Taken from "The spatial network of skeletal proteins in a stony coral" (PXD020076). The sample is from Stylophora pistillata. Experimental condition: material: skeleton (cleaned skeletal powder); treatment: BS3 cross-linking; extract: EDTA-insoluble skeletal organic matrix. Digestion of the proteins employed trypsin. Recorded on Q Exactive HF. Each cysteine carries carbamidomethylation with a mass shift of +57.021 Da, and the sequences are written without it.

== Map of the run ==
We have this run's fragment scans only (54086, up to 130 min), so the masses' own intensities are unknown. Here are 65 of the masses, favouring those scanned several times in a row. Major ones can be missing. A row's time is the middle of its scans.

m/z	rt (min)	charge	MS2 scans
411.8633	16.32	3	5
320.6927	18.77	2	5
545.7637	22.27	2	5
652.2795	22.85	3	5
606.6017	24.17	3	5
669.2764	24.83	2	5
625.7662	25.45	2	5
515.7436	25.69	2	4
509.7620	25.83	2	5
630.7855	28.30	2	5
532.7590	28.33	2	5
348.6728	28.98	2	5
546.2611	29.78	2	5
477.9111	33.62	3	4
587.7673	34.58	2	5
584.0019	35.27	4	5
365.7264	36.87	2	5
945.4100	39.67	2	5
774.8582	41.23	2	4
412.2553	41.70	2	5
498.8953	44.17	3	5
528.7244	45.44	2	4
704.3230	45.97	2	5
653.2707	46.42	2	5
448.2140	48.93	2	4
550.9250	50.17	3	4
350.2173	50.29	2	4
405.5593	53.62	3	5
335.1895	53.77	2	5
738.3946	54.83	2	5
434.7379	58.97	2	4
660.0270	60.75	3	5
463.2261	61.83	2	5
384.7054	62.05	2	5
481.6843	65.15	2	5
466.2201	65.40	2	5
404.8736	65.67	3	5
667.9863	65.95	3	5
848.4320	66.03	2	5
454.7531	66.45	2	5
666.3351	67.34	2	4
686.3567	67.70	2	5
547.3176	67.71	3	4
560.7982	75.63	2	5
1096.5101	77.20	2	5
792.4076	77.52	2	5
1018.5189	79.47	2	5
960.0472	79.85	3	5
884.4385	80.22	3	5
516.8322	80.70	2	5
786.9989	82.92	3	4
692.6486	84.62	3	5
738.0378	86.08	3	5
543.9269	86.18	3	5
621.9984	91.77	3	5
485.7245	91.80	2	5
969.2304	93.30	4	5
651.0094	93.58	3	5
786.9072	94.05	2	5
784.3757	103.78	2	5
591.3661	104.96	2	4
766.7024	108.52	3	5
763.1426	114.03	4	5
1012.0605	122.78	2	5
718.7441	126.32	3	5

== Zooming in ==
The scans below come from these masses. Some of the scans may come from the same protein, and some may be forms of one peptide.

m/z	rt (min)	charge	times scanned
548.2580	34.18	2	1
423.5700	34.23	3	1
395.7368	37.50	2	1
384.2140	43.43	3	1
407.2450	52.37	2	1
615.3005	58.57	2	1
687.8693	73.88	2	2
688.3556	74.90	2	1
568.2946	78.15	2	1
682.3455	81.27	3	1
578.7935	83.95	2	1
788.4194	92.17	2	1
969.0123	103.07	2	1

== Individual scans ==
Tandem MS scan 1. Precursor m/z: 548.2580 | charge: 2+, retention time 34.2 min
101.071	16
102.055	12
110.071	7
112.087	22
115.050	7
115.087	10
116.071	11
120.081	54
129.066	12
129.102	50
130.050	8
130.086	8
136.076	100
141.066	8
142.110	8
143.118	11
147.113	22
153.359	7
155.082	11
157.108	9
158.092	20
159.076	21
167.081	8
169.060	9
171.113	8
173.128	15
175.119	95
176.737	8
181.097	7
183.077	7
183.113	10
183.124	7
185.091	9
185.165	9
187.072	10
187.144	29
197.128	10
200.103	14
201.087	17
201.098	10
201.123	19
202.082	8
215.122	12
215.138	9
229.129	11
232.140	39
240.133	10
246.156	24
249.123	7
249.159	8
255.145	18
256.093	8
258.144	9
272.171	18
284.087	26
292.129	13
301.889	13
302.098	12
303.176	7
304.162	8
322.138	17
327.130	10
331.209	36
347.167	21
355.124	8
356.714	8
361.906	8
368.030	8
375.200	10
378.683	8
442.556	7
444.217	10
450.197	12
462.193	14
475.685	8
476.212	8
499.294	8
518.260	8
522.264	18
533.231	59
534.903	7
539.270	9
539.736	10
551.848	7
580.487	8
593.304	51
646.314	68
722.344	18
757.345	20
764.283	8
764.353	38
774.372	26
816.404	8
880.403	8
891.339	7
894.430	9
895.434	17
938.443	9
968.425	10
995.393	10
Proposed sequence: TGYQLADDGR (high, 99%)
Source protein: Prolow-density lipoprotein receptor-related protein 1 (Lrp1, A0A2B4SF45)
Peak assignments: 101.071 imm. Q, 112.087 imm. R-17, 136.076 imm. Y, 141.066 b2-18, 157.108 y1-18, 158.092 y1-17, 159.076 b2, 175.119 y1, 232.140 y2, 302.098 int ADD, 322.138 b3, 347.167 y3, 378.683 y7-18^2+, 450.197 b4, 462.193 y4, 533.231 y5, 646.314 y6, 757.345 y7-17, 774.372 y7

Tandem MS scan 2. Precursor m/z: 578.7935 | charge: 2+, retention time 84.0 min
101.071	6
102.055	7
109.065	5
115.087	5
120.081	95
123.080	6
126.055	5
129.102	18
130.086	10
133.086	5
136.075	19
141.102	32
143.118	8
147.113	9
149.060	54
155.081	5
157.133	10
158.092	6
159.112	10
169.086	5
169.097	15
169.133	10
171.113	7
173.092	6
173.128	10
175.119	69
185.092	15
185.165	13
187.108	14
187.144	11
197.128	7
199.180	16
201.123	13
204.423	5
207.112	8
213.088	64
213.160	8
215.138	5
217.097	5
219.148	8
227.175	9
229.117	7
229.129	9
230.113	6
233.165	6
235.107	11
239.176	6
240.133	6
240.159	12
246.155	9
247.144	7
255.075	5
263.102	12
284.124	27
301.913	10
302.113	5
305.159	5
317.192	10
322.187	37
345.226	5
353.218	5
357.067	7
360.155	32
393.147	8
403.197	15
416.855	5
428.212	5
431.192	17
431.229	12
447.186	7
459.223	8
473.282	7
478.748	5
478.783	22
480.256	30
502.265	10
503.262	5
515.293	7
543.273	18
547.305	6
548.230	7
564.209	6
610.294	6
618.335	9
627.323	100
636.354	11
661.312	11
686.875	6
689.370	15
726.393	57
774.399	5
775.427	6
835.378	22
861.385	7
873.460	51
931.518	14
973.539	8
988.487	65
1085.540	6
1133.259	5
Proposed sequence: APDFVFYAAR (high, 99%)
Source protein: Radixin (RDX, A0A2B4SZL5)
Peak assignments: 120.081 imm. F, 136.075 imm. Y, 141.102 a2, 158.092 y1-17, 169.097 b2, 175.119 y1, 185.092 int PD-28, 207.112 int YA-28, 213.088 int PD, 219.148 int FV-28, 229.129 y2-17, 235.107 int YA, 246.155 y2, 247.144 int FV, 263.102 int DF, 284.124 b3, 317.192 y3, 360.155 int PDF, 403.197 a4, 431.192 b4, 459.223 int PDFV, 480.256 y4, 543.273 y9^2+, 610.294 y5-17, 627.323 y5, 726.393 y6, 873.460 y7, 988.487 y8, 1085.540 y9

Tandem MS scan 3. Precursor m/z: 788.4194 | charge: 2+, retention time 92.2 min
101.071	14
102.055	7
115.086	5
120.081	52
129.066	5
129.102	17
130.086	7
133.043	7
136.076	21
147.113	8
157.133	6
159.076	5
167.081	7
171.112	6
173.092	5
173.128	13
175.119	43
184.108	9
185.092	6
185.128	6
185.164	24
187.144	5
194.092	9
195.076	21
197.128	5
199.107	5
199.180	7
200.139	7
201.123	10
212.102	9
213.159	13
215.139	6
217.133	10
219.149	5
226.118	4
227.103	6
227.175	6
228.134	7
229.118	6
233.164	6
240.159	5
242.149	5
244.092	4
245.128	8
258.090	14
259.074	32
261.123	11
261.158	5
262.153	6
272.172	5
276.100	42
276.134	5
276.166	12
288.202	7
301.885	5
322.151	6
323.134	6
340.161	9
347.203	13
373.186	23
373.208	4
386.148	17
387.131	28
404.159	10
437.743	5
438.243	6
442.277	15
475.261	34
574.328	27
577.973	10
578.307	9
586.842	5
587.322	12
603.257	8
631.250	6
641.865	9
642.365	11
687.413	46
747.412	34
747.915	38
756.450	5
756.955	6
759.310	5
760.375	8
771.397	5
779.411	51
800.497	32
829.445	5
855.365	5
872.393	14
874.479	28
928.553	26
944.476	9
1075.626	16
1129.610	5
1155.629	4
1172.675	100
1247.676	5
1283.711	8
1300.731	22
Proposed sequence: QM(ox)QPFQILVQATR (high, 99%)
Source protein: MAM and LDL-receptor class A domain-containing protein 1 (MALRD1, A0A2B4S394)
Peak assignments: 101.071 a1, 120.081 imm. F, 173.092 int AT, 175.119 y1, 185.164 int LV-28, 199.180 int IL-28, 200.139 int VQ-28, 212.102 b2-64, 213.159 int LV, 217.133 int PF-28, 226.118 int QP, 227.175 int IL, 228.134 int VQ, 242.149 int QI, 245.128 int PF, 258.090 b2-18, 259.074 b2-17, 276.100 b2, 276.134 int FQ, 276.166 y2, 340.161 b3-64, 347.203 y3, 373.186 int QPF, 386.148 b3-18, 387.131 b3-17, 404.159 b3, 475.261 y4, 574.328 y5, 586.842 y10^2+, 631.250 b5-17, 641.865 y11-18^2+, 642.365 y11-18^2+ 13C, 687.413 y6, 759.310 b6-17, 779.411 precursor-18^2+, 800.497 y7, 872.393 b7-17, 928.553 y8, 1075.626 y9, 1172.675 y10, 1283.711 y11-17, 1300.731 y11

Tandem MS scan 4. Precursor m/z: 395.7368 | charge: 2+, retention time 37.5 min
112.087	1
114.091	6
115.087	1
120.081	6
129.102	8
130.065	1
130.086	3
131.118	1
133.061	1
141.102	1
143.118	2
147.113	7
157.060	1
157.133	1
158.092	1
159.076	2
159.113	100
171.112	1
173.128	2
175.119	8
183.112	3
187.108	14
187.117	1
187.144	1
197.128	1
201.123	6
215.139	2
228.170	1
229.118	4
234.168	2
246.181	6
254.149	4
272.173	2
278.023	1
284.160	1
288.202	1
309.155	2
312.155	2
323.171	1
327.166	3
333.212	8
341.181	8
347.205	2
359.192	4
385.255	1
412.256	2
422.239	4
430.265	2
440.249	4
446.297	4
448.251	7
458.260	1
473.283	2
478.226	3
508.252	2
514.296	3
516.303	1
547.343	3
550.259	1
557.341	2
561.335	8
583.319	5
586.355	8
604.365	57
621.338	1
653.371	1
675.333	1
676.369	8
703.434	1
Proposed sequence: SVGTLSVK (high, 99%)
Source protein: MAM and LDL-receptor class A domain-containing protein 1 (MALRD1, A0A2B4S394)
Peak assignments: 129.102 y1-18, 130.086 y1-17, 147.113 y1, 159.076 int GT, 159.113 a2, 173.128 int LS-28, 183.112 int LS-18, 187.108 b2, 201.123 int LS, 215.139 y4-17^2+, 228.170 y2-18, 246.181 y2, 327.166 b4-18, 333.212 y3, 359.192 int GTLS, 430.265 a5, 440.249 b5-18, 446.297 y4, 458.260 b5, 547.343 y5, 586.355 y6-18, 604.365 y6, 703.434 y7

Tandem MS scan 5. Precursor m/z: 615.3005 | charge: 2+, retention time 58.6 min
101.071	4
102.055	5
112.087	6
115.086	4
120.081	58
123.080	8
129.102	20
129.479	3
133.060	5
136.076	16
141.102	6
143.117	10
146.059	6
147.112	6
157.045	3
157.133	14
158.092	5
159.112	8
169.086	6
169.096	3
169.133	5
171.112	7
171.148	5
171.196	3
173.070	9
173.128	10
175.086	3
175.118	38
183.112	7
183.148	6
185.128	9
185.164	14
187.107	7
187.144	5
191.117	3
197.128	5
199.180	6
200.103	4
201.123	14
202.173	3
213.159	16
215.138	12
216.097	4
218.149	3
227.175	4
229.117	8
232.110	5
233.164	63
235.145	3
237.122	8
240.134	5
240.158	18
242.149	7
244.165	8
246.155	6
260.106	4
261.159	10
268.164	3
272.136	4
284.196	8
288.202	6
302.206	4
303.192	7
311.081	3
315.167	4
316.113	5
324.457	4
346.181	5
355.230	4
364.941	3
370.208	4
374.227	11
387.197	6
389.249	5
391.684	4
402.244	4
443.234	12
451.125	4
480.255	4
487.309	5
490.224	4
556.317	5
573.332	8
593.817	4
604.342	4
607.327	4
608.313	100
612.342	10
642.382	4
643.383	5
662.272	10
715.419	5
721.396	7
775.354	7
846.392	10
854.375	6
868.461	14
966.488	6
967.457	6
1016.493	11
Proposed sequence: unidentified

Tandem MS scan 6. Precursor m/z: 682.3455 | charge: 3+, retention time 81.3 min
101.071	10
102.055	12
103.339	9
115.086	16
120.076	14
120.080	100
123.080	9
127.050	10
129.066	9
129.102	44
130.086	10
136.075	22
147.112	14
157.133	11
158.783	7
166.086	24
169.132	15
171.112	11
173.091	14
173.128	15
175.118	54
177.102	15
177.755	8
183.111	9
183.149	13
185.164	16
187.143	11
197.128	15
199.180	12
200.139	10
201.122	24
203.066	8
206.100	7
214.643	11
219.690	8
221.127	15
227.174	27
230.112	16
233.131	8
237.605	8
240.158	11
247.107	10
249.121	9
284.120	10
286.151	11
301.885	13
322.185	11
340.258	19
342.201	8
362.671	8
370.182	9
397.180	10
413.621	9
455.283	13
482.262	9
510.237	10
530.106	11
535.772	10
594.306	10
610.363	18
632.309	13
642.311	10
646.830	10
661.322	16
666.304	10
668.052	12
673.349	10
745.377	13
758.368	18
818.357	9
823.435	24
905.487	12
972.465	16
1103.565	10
Proposed sequence: no peptide assigned

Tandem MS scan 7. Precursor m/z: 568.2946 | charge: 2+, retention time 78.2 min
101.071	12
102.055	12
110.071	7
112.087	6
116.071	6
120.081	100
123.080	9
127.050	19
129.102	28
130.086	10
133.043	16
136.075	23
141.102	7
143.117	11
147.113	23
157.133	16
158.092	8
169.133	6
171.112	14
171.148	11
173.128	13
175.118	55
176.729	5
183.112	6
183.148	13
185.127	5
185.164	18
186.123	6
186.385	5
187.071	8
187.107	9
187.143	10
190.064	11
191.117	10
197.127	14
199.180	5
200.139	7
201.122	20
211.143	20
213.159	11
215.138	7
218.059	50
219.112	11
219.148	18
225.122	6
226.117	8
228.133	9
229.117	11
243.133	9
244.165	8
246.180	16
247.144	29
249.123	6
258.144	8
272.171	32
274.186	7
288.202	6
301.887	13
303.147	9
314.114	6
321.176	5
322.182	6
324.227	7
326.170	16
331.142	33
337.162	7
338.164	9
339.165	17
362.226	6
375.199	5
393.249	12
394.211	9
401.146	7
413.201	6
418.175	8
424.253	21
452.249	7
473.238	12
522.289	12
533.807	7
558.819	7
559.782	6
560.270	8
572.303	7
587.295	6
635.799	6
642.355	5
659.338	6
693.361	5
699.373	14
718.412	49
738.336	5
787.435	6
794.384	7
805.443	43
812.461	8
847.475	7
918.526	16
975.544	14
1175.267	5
Proposed sequence: CGLSPVQ(deam)FVK (high, 99%)
Source protein: MAM and LDL-receptor class A domain-containing protein 1 (MALRD1, A0A2B4S394)
Peak assignments: 120.081 imm. F, 129.102 y1-18, 130.086 y1-17, 133.043 a1, 147.113 y1, 190.064 a2, 218.059 b2, 246.180 y2, 258.144 int GLS, 303.147 a3, 326.170 int PVQ(deam), 331.142 b3, 393.249 y3, 413.201 int SPVQ(deam), 418.175 b4, 473.238 int PVQ(deam)F, 522.289 y4, 559.782 precursor-17^2+, 572.303 int PVQ(deam)FV, 718.412 y6, 787.435 y7-18, 805.443 y7, 918.526 y8, 975.544 y9

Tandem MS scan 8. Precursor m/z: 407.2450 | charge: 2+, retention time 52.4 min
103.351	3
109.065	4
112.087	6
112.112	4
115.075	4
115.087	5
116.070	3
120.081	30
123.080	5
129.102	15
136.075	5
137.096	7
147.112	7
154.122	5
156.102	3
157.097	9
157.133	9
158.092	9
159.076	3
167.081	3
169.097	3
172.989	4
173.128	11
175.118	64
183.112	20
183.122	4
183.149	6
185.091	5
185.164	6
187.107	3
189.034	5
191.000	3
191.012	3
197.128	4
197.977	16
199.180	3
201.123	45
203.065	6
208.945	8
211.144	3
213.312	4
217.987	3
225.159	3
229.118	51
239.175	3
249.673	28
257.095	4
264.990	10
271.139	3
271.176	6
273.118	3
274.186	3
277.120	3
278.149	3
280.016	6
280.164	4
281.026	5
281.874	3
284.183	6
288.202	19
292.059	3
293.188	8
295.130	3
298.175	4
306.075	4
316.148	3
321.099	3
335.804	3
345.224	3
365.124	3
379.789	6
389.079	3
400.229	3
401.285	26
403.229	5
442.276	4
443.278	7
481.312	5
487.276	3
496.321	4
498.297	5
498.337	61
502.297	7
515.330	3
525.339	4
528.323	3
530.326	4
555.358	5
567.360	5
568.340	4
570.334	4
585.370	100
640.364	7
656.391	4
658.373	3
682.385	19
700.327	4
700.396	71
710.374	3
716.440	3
Proposed sequence: LN(deam)SPILR (high, 99%)
Source protein: MAM and LDL-receptor class A domain-containing protein 1 (MALRD1, A0A2B4S394)
Peak assignments: 112.087 imm. R-17, 157.097 int SP-28, 158.092 y1-17, 167.081 int SP-18, 175.118 y1, 183.149 int PI-28, 185.091 int SP, 201.123 a2, 203.065 int N(deam)S, 211.144 int PI, 229.118 b2, 249.673 y4^2+, 271.176 y2-17, 280.164 int SPI-18, 284.183 y5-18^2+, 288.202 y2, 293.188 y5^2+, 298.175 int SPI, 316.148 b3, 401.285 y3, 481.312 y4-17, 498.337 y4, 567.360 y5-18, 568.340 y5-17, 585.370 y5, 682.385 y6-18, 700.396 y6

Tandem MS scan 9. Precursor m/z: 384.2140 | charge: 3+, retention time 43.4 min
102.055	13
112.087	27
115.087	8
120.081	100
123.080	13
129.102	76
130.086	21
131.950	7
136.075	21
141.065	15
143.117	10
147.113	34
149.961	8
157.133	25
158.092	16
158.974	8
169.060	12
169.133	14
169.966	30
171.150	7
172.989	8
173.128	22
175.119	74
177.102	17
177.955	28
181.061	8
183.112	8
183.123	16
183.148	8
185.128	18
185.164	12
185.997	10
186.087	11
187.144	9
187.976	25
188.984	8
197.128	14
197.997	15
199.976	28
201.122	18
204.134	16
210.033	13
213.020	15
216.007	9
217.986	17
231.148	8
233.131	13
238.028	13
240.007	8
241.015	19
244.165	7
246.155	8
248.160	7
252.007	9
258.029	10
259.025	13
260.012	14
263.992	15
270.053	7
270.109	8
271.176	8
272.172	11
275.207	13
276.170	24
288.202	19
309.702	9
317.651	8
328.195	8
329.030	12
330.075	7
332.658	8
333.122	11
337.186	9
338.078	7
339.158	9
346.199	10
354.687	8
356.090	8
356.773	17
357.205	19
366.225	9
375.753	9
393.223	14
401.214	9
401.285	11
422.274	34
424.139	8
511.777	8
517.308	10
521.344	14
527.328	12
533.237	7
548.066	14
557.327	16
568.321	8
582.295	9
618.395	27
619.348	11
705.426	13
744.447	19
Proposed sequence: ANM(ox)LSPVFKK (high, 99%)
Source protein: MAM and LDL-receptor class A domain-containing protein 1 (MALRD1, A0A2B4S394)
Peak assignments: 120.081 imm. F, 129.102 y1-18, 130.086 y1-17, 147.113 y1, 158.092 a2, 169.060 b2-17, 186.087 b2, 275.207 y2, 309.702 y5^2+, 333.122 b3, 422.274 y3, 521.344 y4, 533.237 b5, 618.395 y5, 705.426 y6

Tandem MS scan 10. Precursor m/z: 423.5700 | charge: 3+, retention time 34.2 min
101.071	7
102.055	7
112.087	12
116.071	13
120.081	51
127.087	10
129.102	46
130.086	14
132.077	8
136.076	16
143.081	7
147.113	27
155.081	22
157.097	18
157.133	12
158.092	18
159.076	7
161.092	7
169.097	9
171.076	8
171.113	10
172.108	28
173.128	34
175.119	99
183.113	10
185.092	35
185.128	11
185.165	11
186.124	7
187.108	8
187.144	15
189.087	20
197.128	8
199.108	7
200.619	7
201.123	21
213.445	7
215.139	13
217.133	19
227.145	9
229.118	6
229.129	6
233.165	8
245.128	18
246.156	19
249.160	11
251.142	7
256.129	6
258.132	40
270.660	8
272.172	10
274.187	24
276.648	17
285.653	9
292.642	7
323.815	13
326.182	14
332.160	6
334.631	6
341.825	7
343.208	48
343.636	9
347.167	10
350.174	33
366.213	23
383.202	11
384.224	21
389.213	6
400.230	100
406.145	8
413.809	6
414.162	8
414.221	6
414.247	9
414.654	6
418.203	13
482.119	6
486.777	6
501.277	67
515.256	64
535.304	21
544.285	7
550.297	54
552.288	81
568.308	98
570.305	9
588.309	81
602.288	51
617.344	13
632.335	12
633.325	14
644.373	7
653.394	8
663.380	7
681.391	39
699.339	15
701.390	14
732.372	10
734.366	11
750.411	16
Proposed sequence: KGPTPSLSTGPAR (high, 99%)
Source protein: MAM and LDL-receptor class A domain-containing protein 1 (MALRD1, A0A2B4S394)
Peak assignments: 112.087 imm. R-17, 127.087 int GP-28, 155.081 int GP, 157.097 int PS-28, 158.092 y1-17, 159.076 int TG, 161.092 int ST-28, 169.097 b2-17, 171.076 int ST-18, 171.113 int PT-28, 172.108 y3^2+, 173.128 int SL-28, 175.119 y1, 183.113 int SL-18, 185.092 int PS, 186.124 b2, 189.087 int ST, 199.108 int PT, 200.619 y4^2+, 201.123 int SL, 229.129 y2-17, 246.156 y2, 251.142 y5^2+, 256.129 int GPT, 285.653 y6-18^2+, 326.182 y3-17, 343.208 y3, 366.213 b4-18, 383.202 y4-17, 384.224 b4, 400.230 y4, 501.277 y5, 550.297 b6-18, 568.308 b6, 588.309 y6, 653.394 a7, 663.380 b7-18, 681.391 b7, 701.390 y7, 750.411 b8-18

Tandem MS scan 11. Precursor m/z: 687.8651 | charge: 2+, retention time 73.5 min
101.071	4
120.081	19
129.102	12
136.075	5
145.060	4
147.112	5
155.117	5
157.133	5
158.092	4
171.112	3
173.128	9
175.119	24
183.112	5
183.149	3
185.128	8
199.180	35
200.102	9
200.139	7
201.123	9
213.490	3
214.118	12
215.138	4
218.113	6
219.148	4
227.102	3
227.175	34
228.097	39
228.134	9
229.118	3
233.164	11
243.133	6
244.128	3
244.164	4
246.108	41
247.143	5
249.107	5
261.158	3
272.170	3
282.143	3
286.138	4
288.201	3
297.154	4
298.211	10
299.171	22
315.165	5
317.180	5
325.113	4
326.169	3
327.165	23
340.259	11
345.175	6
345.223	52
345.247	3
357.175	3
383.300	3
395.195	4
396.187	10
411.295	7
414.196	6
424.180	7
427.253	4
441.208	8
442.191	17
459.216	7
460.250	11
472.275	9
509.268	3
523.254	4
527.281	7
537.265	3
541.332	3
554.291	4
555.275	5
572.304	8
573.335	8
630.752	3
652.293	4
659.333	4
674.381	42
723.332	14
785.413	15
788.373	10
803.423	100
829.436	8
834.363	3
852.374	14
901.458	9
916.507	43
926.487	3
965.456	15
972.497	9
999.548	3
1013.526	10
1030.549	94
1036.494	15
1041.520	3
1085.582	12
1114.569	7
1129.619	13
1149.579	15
Proposed sequence: SGTVNIETIDGIR (high, 99%)
Source protein: Mucin-4 (MUC4, A0A2B4STC4)
Peak assignments: 145.060 b2, 158.092 y1-17, 171.112 int GI, 173.128 int TV-28, 175.119 y1, 183.112 int TV-18, 200.139 int NI-28, 201.123 int TV, 214.118 int VN, 215.138 int TI, 218.113 a3, 228.097 b3-18, 228.134 int NI, 229.118 int ID, 243.133 int IE, 246.108 b3, 286.138 int IDG, 288.201 y2, 297.154 int TVN-18, 315.165 int TVN, 317.180 a4, 327.165 b4-18, 345.175 b4, 345.223 y3, 357.175 int NIE, 441.208 b5-18, 442.191 b5-17, 459.216 b5, 460.250 y4, 554.291 b6-18, 555.275 b6-17, 572.304 b6, 573.335 y5, 674.381 y6, 785.413 y7-18, 803.423 y7, 916.507 y8, 1013.526 y9-17, 1030.549 y9, 1129.619 y10
Likely co-fragmented peptide: IILALEAEQM(ox)TK (2+), giving 147.112 y1, 227.175 b2, 340.259 b3, 395.195 y3, 411.295 b4, 523.254 y4, 652.293 y5, 723.332 y6, 852.374 y7, 965.456 y8, 1036.494 y9, 1149.579 y10

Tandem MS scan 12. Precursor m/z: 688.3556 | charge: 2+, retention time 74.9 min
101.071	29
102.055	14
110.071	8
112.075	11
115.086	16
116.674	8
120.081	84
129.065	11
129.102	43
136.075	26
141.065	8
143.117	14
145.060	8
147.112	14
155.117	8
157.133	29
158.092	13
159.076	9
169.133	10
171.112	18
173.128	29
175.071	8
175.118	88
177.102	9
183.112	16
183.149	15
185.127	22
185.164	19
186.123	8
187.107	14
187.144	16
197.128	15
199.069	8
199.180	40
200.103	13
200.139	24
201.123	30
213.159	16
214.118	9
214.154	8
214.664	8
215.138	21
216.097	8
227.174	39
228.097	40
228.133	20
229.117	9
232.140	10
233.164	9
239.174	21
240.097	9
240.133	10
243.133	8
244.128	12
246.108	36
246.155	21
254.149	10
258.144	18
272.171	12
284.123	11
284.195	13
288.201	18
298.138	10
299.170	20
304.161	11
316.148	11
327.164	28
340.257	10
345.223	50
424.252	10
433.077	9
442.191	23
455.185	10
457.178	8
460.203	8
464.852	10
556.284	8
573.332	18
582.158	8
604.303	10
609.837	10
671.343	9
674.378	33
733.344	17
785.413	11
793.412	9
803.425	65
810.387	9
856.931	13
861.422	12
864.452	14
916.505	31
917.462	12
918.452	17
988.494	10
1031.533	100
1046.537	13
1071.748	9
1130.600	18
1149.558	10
Against scan 11, this peptide measures about 0.98 Da heavier. Recurring here: that scan's b3, y1, y2, y3, y5, y6, y7 and y8. Moved by the same mass: scan 11's b5 to 460.203, y9 to 1031.533, y10 to 1130.600.
Proposed sequence: SGTVN(deam)IETIDGIR (high, 99%)
Source protein: Mucin-4 (MUC4, A0A2B4STC4)
Peak assignments: 102.055 imm. E, 145.060 b2, 158.092 y1-17, 175.118 y1, 228.097 b3-18, 240.133 int GTV-18, 246.108 b3, 258.144 int GTV, 288.201 y2, 298.138 int TVN(deam)-18, 316.148 int TVN(deam), 327.164 b4-18, 345.223 y3, 442.191 b5-18, 460.203 b5, 573.332 y5, 674.378 y6, 785.413 y7-18, 803.425 y7, 916.505 y8, 1031.533 y9, 1130.600 y10

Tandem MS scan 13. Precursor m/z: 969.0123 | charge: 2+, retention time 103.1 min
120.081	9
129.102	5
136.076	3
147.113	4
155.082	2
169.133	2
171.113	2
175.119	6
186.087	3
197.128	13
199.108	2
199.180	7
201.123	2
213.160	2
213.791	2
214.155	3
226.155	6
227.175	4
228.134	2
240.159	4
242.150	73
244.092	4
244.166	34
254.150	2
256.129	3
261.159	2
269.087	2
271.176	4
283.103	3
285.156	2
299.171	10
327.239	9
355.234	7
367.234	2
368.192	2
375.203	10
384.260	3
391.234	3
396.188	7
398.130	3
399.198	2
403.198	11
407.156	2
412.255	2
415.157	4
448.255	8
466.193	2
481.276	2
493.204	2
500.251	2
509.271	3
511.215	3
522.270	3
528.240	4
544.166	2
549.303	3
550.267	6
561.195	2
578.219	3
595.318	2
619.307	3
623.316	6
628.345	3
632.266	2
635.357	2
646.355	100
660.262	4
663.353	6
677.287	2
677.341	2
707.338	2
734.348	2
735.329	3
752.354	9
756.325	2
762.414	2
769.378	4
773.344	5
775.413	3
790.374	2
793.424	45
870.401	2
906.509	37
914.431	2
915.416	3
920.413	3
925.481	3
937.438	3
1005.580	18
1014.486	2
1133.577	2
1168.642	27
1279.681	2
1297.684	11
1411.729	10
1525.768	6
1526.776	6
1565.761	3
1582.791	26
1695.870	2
Proposed sequence: GALLGNNEYVLFPTGFPK (medium, 75%) or something unlisted (very low, 25%)
Peak assignments: 120.081 imm. F, 129.102 y1-18, 136.076 imm. Y, 147.113 y1, 171.113 int LG, 199.108 int PT, 199.180 int LL-28, 213.160 int VL, 214.155 a3, 226.155 y2-18, 227.175 int LL, 242.150 b3, 244.092 int NE, 244.166 y2, 256.129 int PTG, 261.159 int LF, 285.156 int LGN, 327.239 a4, 355.234 b4, 384.260 a5, 391.234 y3, 399.198 int LGNN, 403.198 int FPTG, 407.156 int NEY, 412.255 b5, 415.157 int GNNE, 448.255 y4, 500.251 int PTGFP, 509.271 b6-17, 549.303 y5, 623.316 b7-17, 628.345 y6-18, 646.355 y6, 752.354 b8-17, 769.378 b8, 775.413 y7-18, 793.424 y7, 906.509 y8, 914.431 b9-18, 915.416 b9-17, 1005.580 y9, 1014.486 b10-17, 1168.642 y10, 1279.681 y11-18, 1297.684 y11, 1411.729 y12, 1525.768 y13, 1526.776 y13 13C, 1565.761 y14-17, 1582.791 y14, 1695.870 y15

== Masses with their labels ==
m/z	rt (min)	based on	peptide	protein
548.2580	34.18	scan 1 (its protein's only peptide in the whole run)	TGYQLADDGR	Lrp1 (rests on one peptide)
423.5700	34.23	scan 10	KGPTPSLSTGPAR	MALRD1
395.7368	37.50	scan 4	SVGTLSVK	MALRD1
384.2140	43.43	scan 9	ANM(ox)LSPVFKK	MALRD1
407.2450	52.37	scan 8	LN(deam)SPILR	MALRD1
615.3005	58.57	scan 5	unassigned	-
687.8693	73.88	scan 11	SGTVNIETIDGIR	MUC4
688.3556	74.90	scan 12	SGTVN(deam)IETIDGIR	MUC4
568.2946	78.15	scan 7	CGLSPVQ(deam)FVK	MALRD1
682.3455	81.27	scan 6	unassigned	-
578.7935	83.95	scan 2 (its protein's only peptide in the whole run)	APDFVFYAAR	RDX (rests on one peptide)
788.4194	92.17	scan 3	QM(ox)QPFQILVQATR	MALRD1
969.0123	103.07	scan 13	GALLGNNEYVLFPTGFPK (uncertain)	-

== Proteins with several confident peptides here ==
- Scans 3, 4, 7, 8, 9 and 10: 6 peptides of MAM and LDL-receptor class A domain-containing protein 1 (MALRD1, A0A2B4S394). These scans cover residues 6894-6906, 7151-7160, 7215-7227, 7542-7549, 7726-7732 and 9250-9259 of its 9565 residues.